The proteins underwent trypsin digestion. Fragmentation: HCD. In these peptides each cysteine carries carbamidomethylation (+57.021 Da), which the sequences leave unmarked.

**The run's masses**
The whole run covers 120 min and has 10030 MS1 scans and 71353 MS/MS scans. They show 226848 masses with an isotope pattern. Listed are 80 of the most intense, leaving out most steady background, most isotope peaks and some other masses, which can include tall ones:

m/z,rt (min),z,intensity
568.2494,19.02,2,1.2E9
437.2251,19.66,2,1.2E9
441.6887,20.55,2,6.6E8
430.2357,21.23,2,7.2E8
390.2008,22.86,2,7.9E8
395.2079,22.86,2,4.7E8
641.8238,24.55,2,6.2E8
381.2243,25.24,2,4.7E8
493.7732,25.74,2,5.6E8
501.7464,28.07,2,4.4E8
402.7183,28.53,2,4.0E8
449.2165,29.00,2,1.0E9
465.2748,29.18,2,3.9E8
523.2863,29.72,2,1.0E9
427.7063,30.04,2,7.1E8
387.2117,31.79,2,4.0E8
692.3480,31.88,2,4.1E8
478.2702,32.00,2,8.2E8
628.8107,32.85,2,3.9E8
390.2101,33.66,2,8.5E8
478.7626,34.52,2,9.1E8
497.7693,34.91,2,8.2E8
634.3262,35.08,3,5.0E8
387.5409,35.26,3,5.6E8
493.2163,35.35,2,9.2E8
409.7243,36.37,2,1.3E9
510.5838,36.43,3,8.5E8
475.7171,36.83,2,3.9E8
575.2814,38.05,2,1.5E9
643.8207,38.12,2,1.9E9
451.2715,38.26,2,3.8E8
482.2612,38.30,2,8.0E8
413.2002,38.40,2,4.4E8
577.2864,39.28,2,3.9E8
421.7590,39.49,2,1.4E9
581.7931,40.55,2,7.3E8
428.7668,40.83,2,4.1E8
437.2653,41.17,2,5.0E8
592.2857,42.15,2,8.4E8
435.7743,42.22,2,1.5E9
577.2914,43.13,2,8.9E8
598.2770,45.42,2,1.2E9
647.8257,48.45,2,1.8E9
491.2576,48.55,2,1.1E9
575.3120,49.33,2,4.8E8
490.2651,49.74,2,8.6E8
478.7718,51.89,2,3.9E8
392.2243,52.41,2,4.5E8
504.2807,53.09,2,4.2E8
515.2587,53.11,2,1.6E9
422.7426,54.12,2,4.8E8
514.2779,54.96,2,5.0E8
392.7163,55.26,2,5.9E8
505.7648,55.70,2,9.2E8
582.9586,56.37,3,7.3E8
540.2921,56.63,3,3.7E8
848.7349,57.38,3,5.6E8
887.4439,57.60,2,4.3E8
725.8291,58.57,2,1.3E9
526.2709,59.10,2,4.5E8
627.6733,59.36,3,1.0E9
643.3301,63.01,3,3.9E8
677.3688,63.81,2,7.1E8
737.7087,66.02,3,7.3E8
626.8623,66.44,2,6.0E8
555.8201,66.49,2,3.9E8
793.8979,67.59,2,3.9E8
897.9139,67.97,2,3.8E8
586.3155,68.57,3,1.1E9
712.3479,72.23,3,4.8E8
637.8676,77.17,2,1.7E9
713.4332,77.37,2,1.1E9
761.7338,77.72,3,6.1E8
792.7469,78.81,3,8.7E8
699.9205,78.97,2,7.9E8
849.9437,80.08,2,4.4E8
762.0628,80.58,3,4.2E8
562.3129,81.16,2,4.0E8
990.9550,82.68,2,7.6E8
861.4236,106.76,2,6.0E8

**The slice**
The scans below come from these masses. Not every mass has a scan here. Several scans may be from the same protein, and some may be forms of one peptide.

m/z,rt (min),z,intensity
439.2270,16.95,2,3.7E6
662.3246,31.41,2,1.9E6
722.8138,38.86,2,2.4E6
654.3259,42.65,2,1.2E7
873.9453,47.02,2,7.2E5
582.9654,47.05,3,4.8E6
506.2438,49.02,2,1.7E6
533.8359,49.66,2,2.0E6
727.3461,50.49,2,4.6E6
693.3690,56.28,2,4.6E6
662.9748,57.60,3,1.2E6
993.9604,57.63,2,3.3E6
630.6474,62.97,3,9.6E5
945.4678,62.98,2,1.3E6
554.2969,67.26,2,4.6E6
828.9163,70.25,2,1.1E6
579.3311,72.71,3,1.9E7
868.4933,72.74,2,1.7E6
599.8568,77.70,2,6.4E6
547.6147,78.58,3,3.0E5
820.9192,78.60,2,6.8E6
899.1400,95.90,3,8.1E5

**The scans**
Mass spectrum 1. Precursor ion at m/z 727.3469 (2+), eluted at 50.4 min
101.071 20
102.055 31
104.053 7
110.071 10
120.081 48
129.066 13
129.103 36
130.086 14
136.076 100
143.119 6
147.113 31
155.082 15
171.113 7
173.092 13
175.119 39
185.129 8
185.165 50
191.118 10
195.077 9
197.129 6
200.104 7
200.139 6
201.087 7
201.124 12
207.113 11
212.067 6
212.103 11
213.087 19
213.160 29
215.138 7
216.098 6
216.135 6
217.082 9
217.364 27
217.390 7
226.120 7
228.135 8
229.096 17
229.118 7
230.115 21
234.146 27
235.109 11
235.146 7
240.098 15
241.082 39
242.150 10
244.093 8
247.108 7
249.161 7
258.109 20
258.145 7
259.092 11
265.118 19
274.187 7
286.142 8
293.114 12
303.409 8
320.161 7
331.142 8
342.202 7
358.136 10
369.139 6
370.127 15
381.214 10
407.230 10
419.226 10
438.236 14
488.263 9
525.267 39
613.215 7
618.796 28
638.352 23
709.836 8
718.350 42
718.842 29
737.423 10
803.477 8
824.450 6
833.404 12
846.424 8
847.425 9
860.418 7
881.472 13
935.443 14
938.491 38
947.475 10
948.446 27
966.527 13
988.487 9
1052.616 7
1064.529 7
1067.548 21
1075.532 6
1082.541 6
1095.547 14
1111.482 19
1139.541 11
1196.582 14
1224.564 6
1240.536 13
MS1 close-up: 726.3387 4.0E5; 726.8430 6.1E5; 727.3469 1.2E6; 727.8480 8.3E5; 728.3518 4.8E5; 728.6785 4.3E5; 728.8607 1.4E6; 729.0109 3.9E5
Peak labels:
y1 +K	147.113
y2 +S	234.146
y3 +F	381.214
y4 +G	438.236
y5 +S	525.267
y6 +L	638.352
y7 +V	737.423
y8 +S	824.450
y9 +G	881.472
y10 +G	938.491
y11 +E	1067.548
y12 +E	1196.582
b2 +QE	258.109
y1-18	129.103
y1-17	130.086
y2-18	216.135
b2-18	240.098
b2-17	241.082
b3-18	369.139
b3-17	370.127
b6-17	613.215
a1	101.071
a2	230.115
EGG internal	244.093
LSG internal	258.145
imm E	102.055
imm F	120.081
Sequence: QEEEGGSVLSGFSK (confidence 99%)

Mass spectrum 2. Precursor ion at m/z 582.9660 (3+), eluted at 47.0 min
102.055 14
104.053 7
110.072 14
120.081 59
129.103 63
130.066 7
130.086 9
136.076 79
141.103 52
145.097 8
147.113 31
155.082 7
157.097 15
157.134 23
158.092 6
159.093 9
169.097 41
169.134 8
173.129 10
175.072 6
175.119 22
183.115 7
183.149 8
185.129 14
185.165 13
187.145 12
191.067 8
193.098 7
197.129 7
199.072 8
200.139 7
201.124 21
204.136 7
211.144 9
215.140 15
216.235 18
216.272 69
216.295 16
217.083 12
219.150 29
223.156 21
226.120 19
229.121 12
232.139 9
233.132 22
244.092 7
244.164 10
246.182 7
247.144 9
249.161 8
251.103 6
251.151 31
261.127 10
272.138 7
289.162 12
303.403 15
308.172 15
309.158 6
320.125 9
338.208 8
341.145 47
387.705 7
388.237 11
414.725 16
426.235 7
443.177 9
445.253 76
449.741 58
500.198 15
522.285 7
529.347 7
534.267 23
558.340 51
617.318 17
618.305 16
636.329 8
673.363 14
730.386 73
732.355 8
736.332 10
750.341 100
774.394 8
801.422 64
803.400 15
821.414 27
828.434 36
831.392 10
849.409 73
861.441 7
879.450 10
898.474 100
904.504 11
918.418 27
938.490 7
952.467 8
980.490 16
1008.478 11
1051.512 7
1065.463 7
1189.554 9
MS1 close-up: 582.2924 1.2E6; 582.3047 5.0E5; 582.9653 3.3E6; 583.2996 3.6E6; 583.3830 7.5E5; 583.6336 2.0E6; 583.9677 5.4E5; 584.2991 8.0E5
Peak labels:
y1 +R	175.119
y2 +G	232.139
y3 +G	289.162
y5 +GV	445.253
y6 +I	558.340
y7 +D	673.363
y8 +G	730.386
y9 +A	801.422
y10 +P	898.474
y10^2	449.741
b2 +HI	251.151
b3 +G	308.172
b5 +PE	534.267
b7 +TD	750.341
b8 +V	849.409
b12	1189.554
y1-17	158.092
y3-17	272.138
b6-18^2	309.158
a2	223.156
a8	821.414
PAG internal	226.120
AGD internal	244.092
PAGD internal	341.145
PETD internal	443.177
imm E	102.055
imm H	110.072
Sequence: HIGPETDVPAGDIGVGGR (confidence 99%)

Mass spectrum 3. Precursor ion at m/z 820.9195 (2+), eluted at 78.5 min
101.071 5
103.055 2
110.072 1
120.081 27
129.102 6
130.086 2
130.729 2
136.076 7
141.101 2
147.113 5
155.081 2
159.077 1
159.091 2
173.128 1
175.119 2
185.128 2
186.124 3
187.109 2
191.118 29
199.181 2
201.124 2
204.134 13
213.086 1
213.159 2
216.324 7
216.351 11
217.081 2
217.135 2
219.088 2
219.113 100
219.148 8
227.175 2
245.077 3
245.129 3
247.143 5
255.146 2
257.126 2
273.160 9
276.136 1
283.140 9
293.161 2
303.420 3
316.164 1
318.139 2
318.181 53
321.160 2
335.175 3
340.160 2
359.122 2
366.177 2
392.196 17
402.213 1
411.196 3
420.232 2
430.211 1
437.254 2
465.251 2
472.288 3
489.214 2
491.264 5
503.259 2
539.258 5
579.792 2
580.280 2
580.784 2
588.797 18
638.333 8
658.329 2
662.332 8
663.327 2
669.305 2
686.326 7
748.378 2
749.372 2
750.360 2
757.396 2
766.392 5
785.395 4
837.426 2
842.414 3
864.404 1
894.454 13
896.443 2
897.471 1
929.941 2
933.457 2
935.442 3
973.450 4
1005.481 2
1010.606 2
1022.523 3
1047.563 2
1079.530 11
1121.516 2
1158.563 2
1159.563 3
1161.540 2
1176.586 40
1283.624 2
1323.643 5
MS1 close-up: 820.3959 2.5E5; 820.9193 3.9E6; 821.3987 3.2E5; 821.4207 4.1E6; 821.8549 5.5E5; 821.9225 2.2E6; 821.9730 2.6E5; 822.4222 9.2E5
Peak labels:
y1 +K	147.113
y2 +G	204.134
y3 +M	335.175
y4 +G	392.196
y5 +V	491.264
y6 +F	638.333
y7 +Q	766.392
y8 +A	837.426
y9 +G	894.454
y11 +GQ	1079.530
y12 +P	1176.586
y12^2	588.797
y13 +F	1323.643
y13^2	662.332
y15^2 +FV	785.395
b2 +AF	219.113
b3 +V	318.181
b4 +F	465.251
y1-18	129.102
y1-17	130.086
y2-18	186.124
y2-17	187.109
y7-17	749.372
y10-17	1005.481
y12-17	1159.563
y12-17^2	580.280
a2	191.118
a4	437.254
PG internal	155.081
FP-28 internal	217.135
FV-28 internal	219.148
FP internal	245.129
FV internal	247.143
QGA internal	257.126
QF internal	276.136
PGQ internal	283.140
PGQG internal	340.160
PGQGA internal	411.196
FPGQ internal	430.211
PGQGAQ internal	539.258
imm Q	101.071
imm F	120.081
y12-17^2+i	580.784
Sequence: AFVFPGQGAQFVGMGK (confidence 99%)

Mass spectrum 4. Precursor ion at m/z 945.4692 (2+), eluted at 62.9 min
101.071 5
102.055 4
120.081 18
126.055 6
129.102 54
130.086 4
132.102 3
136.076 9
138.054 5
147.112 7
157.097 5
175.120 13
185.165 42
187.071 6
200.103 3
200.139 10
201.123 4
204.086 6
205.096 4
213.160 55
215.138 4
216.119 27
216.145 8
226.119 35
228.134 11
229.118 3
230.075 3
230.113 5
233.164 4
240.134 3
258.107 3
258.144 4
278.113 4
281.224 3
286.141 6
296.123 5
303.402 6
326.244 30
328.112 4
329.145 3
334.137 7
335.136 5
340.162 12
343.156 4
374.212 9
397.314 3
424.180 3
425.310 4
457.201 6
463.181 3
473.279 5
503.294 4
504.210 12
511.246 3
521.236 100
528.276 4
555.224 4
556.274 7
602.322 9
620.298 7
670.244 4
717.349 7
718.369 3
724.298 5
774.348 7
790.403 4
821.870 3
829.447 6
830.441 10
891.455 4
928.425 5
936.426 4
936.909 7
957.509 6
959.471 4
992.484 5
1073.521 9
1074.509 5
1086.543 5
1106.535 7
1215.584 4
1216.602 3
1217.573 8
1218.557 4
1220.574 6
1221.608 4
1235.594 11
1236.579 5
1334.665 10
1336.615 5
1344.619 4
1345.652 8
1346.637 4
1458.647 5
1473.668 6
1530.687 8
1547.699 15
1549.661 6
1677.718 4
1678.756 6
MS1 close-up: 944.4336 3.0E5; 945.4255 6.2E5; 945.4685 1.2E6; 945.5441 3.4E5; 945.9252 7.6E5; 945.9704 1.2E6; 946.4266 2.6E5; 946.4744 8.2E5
Peak labels:
y1 +I	132.102
y7	829.447
y8 +Q	957.509
y9 +E	1086.543
y10 +E	1215.584
y11 +E	1344.619
y13 +GE	1530.687
b2 +VL	213.160
b10	1217.573
b11 +Q	1345.652
b12 +Q	1473.668
b5-18	528.276
b14-17^2	821.870
a2	185.165
FGE internal	334.137
FGEE internal	463.181
imm Q	101.071
imm E	102.055
imm F	120.081
Sequence: VLFGEEEEQRQQEGVI (confidence 99%)

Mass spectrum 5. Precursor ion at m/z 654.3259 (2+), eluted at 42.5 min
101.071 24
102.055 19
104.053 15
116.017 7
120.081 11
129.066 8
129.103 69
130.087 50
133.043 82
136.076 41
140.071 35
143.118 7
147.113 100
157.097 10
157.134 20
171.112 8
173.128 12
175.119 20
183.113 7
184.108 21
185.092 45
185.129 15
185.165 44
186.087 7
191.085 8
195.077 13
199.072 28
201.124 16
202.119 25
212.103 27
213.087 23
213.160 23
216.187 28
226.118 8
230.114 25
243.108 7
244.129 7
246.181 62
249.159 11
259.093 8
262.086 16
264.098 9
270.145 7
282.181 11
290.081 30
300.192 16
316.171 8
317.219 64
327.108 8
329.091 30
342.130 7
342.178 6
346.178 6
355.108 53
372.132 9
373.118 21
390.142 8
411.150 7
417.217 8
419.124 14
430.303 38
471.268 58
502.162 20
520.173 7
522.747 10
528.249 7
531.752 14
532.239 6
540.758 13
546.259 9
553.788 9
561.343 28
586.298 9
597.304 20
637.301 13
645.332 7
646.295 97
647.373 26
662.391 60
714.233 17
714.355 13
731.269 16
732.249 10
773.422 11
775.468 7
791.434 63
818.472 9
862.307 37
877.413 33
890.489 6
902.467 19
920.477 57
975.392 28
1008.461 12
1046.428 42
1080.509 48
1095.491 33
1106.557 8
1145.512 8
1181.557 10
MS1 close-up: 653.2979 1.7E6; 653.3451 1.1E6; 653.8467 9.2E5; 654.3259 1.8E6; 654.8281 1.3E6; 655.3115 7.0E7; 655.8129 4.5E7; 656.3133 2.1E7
Peak labels:
y1 +R	175.119
y4 +PAQ	471.268
y5 +D	586.298
y6 +Q	714.355
y7 +Y	877.413
y8 +M	1008.461
y9 +S	1095.491
b2 +VL	213.160
b3 +S	300.192
b3-18	282.181
a2	185.165
imm Q	101.071
imm M	104.053
imm Y	136.076
Sequence: VLSMYQDPAQR (confidence 90%)
Another precursor seems to contribute: QTCEETMLAVK [z=2] - y1 147.113, b2 230.114, y2 246.181, y3 317.219, b3 390.142, y4 430.303, y5 561.343, y6 662.391, y7 791.434, y8 920.477, y9 1080.509, y10 1181.557

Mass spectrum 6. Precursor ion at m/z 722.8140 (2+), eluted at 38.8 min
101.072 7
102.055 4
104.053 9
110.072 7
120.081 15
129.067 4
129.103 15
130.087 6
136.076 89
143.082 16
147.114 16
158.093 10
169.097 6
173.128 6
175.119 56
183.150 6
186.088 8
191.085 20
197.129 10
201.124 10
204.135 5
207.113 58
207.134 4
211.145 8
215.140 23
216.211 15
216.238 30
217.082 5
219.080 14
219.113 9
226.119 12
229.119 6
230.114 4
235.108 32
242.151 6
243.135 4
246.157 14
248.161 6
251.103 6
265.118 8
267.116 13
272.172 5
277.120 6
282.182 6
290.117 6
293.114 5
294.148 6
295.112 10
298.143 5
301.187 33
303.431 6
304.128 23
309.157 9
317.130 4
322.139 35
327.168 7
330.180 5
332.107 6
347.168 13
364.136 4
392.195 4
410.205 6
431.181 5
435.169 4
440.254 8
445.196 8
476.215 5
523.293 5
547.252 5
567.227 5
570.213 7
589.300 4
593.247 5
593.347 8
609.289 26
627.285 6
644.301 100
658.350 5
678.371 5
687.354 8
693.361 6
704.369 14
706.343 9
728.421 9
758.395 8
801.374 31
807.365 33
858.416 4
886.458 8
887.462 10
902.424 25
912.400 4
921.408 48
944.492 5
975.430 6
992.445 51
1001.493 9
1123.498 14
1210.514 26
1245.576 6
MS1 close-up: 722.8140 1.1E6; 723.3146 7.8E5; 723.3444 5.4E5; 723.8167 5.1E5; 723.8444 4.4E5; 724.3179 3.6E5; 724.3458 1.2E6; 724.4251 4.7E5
Peak labels:
y1 +R	175.119
y3 +GD	347.168
y4 +E	476.215
y5 +A	547.252
y6 +P	644.301
y7 +Y	807.365
y8 +N	921.408
y9 +A	992.445
y11 +SM	1210.514
b2 +AY	235.108
b3 +S	322.139
y1-17	158.093
b3-18	304.128
b4-18	435.169
a2	207.113
a3	294.148
PA internal	169.097
AN internal	186.088
SM-28 internal	191.085
SM internal	219.080
YS internal	251.103
SMA internal	290.117
PAE internal	298.143
MAN internal	317.130
imm E	102.055
imm M	104.053
imm Y	136.076
Sequence: AYSMANYPAEGDR (confidence 99%)

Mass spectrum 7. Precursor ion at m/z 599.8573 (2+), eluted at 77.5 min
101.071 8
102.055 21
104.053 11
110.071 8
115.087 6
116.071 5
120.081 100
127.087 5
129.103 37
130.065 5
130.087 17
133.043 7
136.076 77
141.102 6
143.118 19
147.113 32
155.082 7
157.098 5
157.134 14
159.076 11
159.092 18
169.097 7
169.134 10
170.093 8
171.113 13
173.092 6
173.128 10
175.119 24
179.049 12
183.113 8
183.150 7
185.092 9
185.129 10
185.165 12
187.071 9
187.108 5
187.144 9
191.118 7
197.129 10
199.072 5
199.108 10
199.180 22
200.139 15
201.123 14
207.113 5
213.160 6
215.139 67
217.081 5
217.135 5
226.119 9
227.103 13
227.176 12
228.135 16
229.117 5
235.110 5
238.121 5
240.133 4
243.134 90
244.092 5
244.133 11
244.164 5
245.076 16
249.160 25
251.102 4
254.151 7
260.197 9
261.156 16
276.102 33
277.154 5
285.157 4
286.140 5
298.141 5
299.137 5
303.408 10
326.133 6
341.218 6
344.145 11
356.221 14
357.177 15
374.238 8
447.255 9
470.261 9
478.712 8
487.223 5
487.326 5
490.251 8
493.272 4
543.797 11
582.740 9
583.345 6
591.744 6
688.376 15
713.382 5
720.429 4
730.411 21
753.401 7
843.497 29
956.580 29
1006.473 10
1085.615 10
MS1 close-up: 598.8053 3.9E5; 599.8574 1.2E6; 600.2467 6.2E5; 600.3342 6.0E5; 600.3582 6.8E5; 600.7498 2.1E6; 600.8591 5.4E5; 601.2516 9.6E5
Peak labels:
y1 +K	147.113
y2 +N	261.156
y3 +L	374.238
y4 +L	487.326
y6 +EN	730.411
y7 +I	843.497
y8 +I	956.580
y9 +E	1085.615
b2 +IE	243.134
b3 +I	356.221
y1-18	129.103
y1-17	130.087
y2-17	244.133
y6-17	713.382
a2	215.139
NLL internal	341.218
IEN internal	357.177
IIEN internal	470.261
imm E	102.055
Sequence: IEIIENLLNK (confidence 99%)

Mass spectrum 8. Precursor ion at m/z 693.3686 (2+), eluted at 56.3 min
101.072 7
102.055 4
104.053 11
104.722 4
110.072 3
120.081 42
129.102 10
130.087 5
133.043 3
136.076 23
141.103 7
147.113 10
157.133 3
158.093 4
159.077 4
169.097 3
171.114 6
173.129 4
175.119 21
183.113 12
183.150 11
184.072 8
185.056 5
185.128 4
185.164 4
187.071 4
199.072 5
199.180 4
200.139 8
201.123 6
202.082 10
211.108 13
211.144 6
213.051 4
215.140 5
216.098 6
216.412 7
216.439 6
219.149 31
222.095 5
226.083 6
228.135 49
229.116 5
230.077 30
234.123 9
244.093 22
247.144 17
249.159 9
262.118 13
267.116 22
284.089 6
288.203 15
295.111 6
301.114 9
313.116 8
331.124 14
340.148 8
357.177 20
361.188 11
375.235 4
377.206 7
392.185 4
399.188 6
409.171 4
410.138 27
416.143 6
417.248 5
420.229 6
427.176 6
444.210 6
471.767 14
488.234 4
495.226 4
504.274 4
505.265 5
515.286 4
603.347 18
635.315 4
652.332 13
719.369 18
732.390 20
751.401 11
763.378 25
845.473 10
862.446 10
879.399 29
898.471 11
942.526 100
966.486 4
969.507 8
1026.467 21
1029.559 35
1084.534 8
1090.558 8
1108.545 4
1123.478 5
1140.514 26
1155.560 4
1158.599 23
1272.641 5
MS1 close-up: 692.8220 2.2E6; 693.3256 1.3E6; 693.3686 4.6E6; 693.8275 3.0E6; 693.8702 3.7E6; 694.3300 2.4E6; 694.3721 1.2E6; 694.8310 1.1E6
Peak labels:
y1 +R	175.119
y2 +I	288.203
y3 +E	417.248
y5 +SV	603.347
y6 +E	732.390
y7 +I	845.473
y8 +P	942.526
y8^2	471.767
y9 +S	1029.559
y9^2	515.286
y11 +QD	1272.641
b3 +IQD	357.177
b4 +S	444.210
y1-17	158.093
b3-17	340.148
QDS-18 internal	313.116
QDS internal	331.124
imm Q	101.072
imm E	102.055
Sequence: IQDSPIESVEIR (confidence 85%); IDQSPIESVEIR (confidence 10%)
These differ by one swap of neighbours.
Another precursor seems to contribute: VFNFCSQETVR [z=2] - b2 247.144, b3 361.188, y3 375.235, y4 504.274, y6 719.369, y7 879.399, y8 1026.467, y9 1140.514

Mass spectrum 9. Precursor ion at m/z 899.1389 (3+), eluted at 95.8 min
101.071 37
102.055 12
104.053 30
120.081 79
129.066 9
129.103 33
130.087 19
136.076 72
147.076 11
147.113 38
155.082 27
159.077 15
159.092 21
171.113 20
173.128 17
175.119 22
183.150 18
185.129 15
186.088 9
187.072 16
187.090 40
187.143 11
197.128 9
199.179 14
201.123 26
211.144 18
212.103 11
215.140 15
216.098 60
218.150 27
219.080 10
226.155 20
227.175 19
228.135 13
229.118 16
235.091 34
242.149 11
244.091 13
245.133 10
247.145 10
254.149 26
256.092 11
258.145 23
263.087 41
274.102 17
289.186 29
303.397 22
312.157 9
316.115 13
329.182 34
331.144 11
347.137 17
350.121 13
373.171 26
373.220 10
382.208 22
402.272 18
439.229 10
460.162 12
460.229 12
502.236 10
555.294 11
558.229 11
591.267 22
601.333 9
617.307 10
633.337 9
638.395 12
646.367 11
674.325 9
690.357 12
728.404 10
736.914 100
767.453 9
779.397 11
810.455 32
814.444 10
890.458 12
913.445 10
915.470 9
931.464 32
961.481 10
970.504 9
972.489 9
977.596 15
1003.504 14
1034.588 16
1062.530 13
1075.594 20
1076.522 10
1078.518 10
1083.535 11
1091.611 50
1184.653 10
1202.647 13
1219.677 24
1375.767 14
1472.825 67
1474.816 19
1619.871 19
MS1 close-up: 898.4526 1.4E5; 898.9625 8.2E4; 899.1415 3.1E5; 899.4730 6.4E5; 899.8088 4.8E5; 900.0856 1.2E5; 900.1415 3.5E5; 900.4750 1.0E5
Peak labels:
y1 +K	147.113
y2 +A	218.150
y3 +A	289.186
y4 +I	402.272
y6 +HV	638.395
y7 +E	767.453
y9 +PL	977.596
y10 +G	1034.588
y11 +G	1091.611
y12 +Q	1219.677
y14 +GV	1375.767
y15 +P	1472.825
y15^2	736.914
y16 +F	1619.871
y16^2	810.455
b2 +MM	263.087
b3 +S	350.121
b5 +QL	591.267
b10	1076.522
y1-18	129.103
y1-17	130.087
y2-17	201.123
y12-17	1202.647
y12-18^2	601.333
y15-17^2	728.404
b4-18	460.162
a2	235.091
GGP internal	212.103
PGV internal	254.149
DSA-18 internal	256.092
SAV internal	258.145
DSA internal	274.102
SQL internal	329.182
MSQ internal	347.137
DSAV internal	373.171
PGVQ internal	382.208
PGVQG internal	439.229
imm Q	101.071
imm E	102.055
imm M	104.053
imm F	120.081
Sequence: MMSQLLDSAVFPGVQGGPLEHVIAAK (confidence 99%)

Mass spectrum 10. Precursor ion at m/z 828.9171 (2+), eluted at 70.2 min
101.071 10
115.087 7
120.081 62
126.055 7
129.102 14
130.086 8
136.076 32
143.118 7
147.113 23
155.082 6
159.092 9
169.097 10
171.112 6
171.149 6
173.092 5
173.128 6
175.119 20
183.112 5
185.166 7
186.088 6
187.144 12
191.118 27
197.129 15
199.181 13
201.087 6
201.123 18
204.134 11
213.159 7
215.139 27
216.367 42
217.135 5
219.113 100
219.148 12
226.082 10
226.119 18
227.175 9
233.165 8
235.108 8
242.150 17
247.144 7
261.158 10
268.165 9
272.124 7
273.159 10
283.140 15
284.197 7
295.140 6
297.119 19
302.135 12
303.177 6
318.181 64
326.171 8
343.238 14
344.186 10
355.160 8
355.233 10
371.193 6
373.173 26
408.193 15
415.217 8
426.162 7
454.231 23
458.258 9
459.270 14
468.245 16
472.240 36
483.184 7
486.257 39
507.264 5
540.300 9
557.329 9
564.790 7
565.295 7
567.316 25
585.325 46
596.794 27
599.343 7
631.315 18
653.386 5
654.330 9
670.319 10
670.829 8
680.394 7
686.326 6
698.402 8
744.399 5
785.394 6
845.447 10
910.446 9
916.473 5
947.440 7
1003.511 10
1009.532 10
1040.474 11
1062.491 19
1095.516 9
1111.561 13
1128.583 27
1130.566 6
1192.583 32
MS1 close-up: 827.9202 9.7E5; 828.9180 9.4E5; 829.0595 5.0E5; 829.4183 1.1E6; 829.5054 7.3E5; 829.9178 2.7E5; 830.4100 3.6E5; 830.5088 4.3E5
Compared with scan 3, the neutral mass is about 16.00 Da heavier. Recurring here: scan 3's b2, b3, y1 and y2. Moved by the same mass: that scan's y4 to 408.193, y5 to 507.264, y6 to 654.330, y9 to 910.446, y11 to 1095.516.
Peak labels:
y1 +K	147.113
y2 +G	204.134
y4 +GM[Oxidation]	408.193
y5 +V	507.264
y6 +F	654.330
y9 +GAQ	910.446
y11 +GQ	1095.516
y12 +P	1192.583
y12^2	596.794
y13^2 +F	670.319
b2 +AF	219.113
b3 +V	318.181
b10	1003.511
y1-18	129.102
y1-17	130.086
y12-64	1128.583
y12-64^2	564.790
a2	191.118
PGQ internal	283.140
imm Q	101.071
imm F	120.081
y12-64^2+i	565.295
Sequence: AFVFPGQGAQFVGM[Oxidation]GK (confidence 99%)

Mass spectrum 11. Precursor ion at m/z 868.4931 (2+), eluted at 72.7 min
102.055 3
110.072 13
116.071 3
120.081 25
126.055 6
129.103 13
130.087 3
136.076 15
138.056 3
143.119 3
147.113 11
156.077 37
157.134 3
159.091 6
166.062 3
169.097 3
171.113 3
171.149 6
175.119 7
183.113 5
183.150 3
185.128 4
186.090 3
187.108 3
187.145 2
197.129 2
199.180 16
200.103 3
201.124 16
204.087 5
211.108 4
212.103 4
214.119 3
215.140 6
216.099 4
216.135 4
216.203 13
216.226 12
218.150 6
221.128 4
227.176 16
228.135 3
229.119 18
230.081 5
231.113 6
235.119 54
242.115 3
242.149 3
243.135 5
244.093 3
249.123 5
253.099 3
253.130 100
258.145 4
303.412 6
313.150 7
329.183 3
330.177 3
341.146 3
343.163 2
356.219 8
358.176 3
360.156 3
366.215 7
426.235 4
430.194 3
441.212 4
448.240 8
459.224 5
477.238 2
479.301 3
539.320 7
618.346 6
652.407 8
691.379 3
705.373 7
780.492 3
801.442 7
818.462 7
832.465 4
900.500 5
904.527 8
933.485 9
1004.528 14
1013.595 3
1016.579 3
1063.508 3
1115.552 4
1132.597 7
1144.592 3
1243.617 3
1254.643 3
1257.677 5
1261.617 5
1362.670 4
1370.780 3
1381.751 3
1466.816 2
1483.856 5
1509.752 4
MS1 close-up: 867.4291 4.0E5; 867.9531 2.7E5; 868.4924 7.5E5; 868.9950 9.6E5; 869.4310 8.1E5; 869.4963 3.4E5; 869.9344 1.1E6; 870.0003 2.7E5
Peak labels:
y1 +H	156.077
y2 +P	253.130
y3 +L	366.215
y4 +L	479.301
y8	904.527
b2 +IL	227.176
b3 +E	356.219
b7	832.465
b10 +PNT	1144.592
b11 +L	1257.677
b12 +L	1370.780
b13 +L	1483.856
y2-18	235.119
b13-17	1466.816
a2	199.180
PNT internal	313.150
NTL internal	329.183
NSK internal	330.177
PNTL internal	426.235
PNTLL internal	539.320
PNTLLL internal	652.407
imm E	102.055
imm H	110.072
imm F	120.081
Sequence: ILEFNSKPNTLLLPH (confidence 99%)

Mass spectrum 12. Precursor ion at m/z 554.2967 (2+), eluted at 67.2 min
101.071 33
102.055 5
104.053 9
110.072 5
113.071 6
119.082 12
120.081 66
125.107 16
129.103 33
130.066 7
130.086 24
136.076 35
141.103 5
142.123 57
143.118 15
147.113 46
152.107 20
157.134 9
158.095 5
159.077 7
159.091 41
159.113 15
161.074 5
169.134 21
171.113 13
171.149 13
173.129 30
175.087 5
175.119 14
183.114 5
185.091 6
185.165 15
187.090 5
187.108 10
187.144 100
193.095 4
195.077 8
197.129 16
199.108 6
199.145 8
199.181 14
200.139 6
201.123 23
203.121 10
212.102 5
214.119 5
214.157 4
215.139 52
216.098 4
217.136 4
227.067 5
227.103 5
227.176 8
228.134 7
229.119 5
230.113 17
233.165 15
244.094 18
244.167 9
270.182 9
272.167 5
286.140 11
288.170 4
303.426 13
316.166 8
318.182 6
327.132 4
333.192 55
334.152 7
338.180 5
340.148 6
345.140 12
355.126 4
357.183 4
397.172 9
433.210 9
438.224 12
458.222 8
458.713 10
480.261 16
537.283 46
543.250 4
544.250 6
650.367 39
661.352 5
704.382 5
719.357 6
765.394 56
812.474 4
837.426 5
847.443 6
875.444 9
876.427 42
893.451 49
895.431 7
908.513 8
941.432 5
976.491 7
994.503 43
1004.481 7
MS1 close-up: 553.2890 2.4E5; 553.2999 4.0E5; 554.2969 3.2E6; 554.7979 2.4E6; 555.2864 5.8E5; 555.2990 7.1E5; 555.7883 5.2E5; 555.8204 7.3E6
Peak labels:
y1 +K	147.113
y2 +W	333.192
y3 +F	480.261
y4 +G	537.283
y5 +L	650.367
y6 +D	765.394
y7 +Q	893.451
y8 +T	994.503
b2 +LT	215.139
b4 +QD	458.222
y1-18	129.103
y1-17	130.086
y2-17	316.166
y7-18	875.444
y7-17	876.427
y7-18^2	438.224
y8-18	976.491
b2-18	197.129
a2	187.144
LG-28 internal	143.118
LG internal	171.113
DL-28 internal	201.123
TQ-18 internal	212.102
QD-28 internal	216.098
DL internal	229.119
TQ internal	230.113
QD internal	244.094
DLG internal	286.140
LGF internal	318.182
TQD-18 internal	327.132
TQD internal	345.140
DLGF internal	433.210
imm Q	101.071
imm F	120.081
imm W	159.091
Sequence: LTQDLGFWK (confidence 99%)

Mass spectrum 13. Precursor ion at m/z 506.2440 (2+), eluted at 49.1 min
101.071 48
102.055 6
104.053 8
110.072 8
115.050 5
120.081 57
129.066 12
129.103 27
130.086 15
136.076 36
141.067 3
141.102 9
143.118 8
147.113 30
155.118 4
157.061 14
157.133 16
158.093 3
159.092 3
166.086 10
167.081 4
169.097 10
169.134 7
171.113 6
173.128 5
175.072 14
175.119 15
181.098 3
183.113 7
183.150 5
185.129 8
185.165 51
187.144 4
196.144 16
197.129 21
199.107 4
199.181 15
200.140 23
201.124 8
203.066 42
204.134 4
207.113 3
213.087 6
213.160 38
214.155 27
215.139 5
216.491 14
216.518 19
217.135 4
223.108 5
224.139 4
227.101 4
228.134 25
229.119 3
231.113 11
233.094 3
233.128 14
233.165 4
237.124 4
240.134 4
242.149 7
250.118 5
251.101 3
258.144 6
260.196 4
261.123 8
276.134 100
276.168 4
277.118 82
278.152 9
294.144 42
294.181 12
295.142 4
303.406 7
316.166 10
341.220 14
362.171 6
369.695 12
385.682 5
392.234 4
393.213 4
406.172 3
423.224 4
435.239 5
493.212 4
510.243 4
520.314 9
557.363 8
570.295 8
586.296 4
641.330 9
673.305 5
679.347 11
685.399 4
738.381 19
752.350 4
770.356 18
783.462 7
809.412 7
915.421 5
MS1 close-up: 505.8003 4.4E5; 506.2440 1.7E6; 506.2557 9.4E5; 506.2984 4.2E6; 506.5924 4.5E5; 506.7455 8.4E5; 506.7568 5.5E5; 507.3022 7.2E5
Peak labels:
y1 +K	147.113
y3 +FE	423.224
y4 +F	570.295
y5 +A	641.330
y6 +P	738.381
y6^2	369.695
y7 +A	809.412
b2 +SD	203.066
y1-18	129.103
y1-17	130.086
y2-18	258.144
a2	175.072
imm E	102.055
imm F	120.081
Sequence: SDAPAFFEK (confidence 99%)

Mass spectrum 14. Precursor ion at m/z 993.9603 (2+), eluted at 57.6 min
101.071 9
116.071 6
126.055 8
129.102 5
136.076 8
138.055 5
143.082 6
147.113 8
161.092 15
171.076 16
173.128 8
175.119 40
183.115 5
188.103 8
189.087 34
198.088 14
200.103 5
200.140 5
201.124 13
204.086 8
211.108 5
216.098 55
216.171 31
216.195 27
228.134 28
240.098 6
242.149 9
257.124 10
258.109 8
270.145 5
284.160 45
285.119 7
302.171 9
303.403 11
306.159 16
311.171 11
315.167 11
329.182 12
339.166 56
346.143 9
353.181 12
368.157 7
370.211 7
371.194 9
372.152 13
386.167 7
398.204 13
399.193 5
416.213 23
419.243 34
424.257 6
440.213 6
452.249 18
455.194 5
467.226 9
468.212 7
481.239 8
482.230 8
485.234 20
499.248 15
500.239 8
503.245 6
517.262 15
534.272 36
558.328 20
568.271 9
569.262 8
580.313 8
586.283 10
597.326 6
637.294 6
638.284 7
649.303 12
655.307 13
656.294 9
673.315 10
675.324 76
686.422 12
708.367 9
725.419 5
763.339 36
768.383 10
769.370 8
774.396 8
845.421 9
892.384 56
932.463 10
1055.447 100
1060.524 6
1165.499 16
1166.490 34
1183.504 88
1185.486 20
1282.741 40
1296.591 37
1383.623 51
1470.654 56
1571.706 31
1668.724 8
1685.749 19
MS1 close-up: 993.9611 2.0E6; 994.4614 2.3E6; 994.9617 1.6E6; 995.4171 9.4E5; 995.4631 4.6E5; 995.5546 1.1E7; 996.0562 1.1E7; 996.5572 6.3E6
Peak labels:
y1 +R	175.119
y2 +M	306.159
y3 +L	419.243
y4 +D	534.272
y5 +D	649.303
y6 +N	763.339
y7 +E	892.384
y8 +Y	1055.447
y9 +Q	1183.504
y10 +I	1296.591
y11 +S	1383.623
y12 +S	1470.654
y13 +T	1571.706
y9-18	1165.499
y9-17	1166.490
y14-18	1668.724
SIQ-18 internal	311.171
SIQ internal	329.182
SSIQ internal	416.213
imm Q	101.071
imm Y	136.076
Sequence: VSIDTSSIQYENDDLMR at M+1 (confidence 99%)

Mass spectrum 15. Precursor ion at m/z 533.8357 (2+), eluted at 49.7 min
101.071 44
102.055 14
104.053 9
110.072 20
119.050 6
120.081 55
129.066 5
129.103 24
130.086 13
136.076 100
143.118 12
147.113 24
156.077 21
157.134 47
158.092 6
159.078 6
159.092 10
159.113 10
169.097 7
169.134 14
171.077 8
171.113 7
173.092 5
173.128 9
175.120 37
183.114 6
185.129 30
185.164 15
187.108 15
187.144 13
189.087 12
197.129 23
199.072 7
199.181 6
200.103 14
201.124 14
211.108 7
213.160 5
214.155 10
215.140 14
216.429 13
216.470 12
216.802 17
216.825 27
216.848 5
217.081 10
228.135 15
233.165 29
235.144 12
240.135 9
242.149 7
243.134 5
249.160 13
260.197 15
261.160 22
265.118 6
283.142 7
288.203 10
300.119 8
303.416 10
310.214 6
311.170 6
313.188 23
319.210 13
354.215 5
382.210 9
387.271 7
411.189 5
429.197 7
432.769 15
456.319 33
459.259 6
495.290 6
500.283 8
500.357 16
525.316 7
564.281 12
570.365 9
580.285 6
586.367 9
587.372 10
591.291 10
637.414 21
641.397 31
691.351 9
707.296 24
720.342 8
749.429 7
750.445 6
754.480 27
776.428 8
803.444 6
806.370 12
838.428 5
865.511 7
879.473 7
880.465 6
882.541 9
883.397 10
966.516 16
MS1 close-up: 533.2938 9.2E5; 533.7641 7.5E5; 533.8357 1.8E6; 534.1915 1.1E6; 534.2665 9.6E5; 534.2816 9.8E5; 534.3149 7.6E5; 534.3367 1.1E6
Peak labels:
y1 +K	147.113
y2 +I	260.197
y4 +PV	456.319
y5 +N	570.365
y6 +A	641.397
y7 +I	754.480
y8 +Q	882.541
b2 +LA	185.129
b3 +Q	313.188
y1-18	129.103
y1-17	130.086
y8-17	865.511
a2	157.134
imm Q	101.071
Sequence: LAQIANPVIK (confidence 99%)

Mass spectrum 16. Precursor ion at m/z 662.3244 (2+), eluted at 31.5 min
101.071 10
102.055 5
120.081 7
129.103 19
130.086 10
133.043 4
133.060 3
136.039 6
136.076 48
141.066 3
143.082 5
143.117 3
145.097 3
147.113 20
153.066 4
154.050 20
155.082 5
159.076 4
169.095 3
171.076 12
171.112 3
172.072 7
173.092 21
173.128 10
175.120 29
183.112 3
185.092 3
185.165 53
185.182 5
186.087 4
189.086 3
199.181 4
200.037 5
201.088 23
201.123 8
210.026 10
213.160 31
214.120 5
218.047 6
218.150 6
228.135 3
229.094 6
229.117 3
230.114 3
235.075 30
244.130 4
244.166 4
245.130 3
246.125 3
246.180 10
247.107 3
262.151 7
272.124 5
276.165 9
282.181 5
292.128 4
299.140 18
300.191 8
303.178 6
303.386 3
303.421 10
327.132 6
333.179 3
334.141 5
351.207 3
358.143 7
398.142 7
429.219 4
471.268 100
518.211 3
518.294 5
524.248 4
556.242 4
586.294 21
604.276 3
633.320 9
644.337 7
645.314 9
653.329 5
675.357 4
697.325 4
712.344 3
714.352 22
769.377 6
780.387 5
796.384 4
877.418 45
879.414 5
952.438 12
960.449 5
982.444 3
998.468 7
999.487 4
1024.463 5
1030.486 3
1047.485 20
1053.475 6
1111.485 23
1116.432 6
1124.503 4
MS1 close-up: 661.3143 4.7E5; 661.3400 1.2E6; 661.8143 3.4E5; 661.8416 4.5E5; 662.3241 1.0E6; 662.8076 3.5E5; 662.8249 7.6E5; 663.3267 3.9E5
Relative to scan 5, this peptide measures about 16.00 Da heavier. The peaks in common include scan 5's b2, b3, y1, y4, y5, y6 and y7. Moved by the same mass: that scan's y8 to 1024.463, y9 to 1111.485.
Peak labels:
y1 +R	175.120
y2 +Q	303.178
y4 +PA	471.268
y5 +D	586.294
y6 +Q	714.352
y7 +Y	877.418
y8 +M[Oxidation]	1024.463
y9 +S	1111.485
y9^2	556.242
b2 +VL	213.160
b3 +S	300.191
y6-17	697.325
y8-64	960.449
y9-64	1047.485
y9-64^2	524.248
y10-17^2	604.276
b3-18	282.181
b4-18	429.219
a2	185.165
LS-28 internal	173.128
LS-18 internal	183.112
LS internal	201.123
SM[Oxidation] internal	235.075
YQ internal	292.128
imm Q	101.071
imm Y	136.076
Sequence: VLSM[Oxidation]YQDPAQR (confidence 99%)

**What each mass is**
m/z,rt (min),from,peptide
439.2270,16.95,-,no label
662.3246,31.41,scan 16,VLSM[Oxidation]YQDPAQR
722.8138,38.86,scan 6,AYSMANYPAEGDR
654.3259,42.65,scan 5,VLSMYQDPAQR
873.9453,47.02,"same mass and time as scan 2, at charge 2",HIGPETDVPAGDIGVGGR
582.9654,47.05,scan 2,HIGPETDVPAGDIGVGGR
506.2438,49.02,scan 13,SDAPAFFEK
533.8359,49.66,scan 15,LAQIANPVIK
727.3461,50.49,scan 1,QEEEGGSVLSGFSK
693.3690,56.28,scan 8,IQDSPIESVEIR
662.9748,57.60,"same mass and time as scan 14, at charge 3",VSIDTSSIQYENDDLMR at M+1
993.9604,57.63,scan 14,VSIDTSSIQYENDDLMR at M+1
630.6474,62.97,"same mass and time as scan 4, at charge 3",VLFGEEEEQRQQEGVI
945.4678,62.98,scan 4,VLFGEEEEQRQQEGVI
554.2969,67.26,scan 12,LTQDLGFWK
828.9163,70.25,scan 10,AFVFPGQGAQFVGM[Oxidation]GK
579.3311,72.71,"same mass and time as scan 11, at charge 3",ILEFNSKPNTLLLPH
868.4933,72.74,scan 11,ILEFNSKPNTLLLPH
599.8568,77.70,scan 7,IEIIENLLNK
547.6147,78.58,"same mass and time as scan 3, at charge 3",AFVFPGQGAQFVGMGK
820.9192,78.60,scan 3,AFVFPGQGAQFVGMGK
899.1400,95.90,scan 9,MMSQLLDSAVFPGVQGGPLEHVIAAK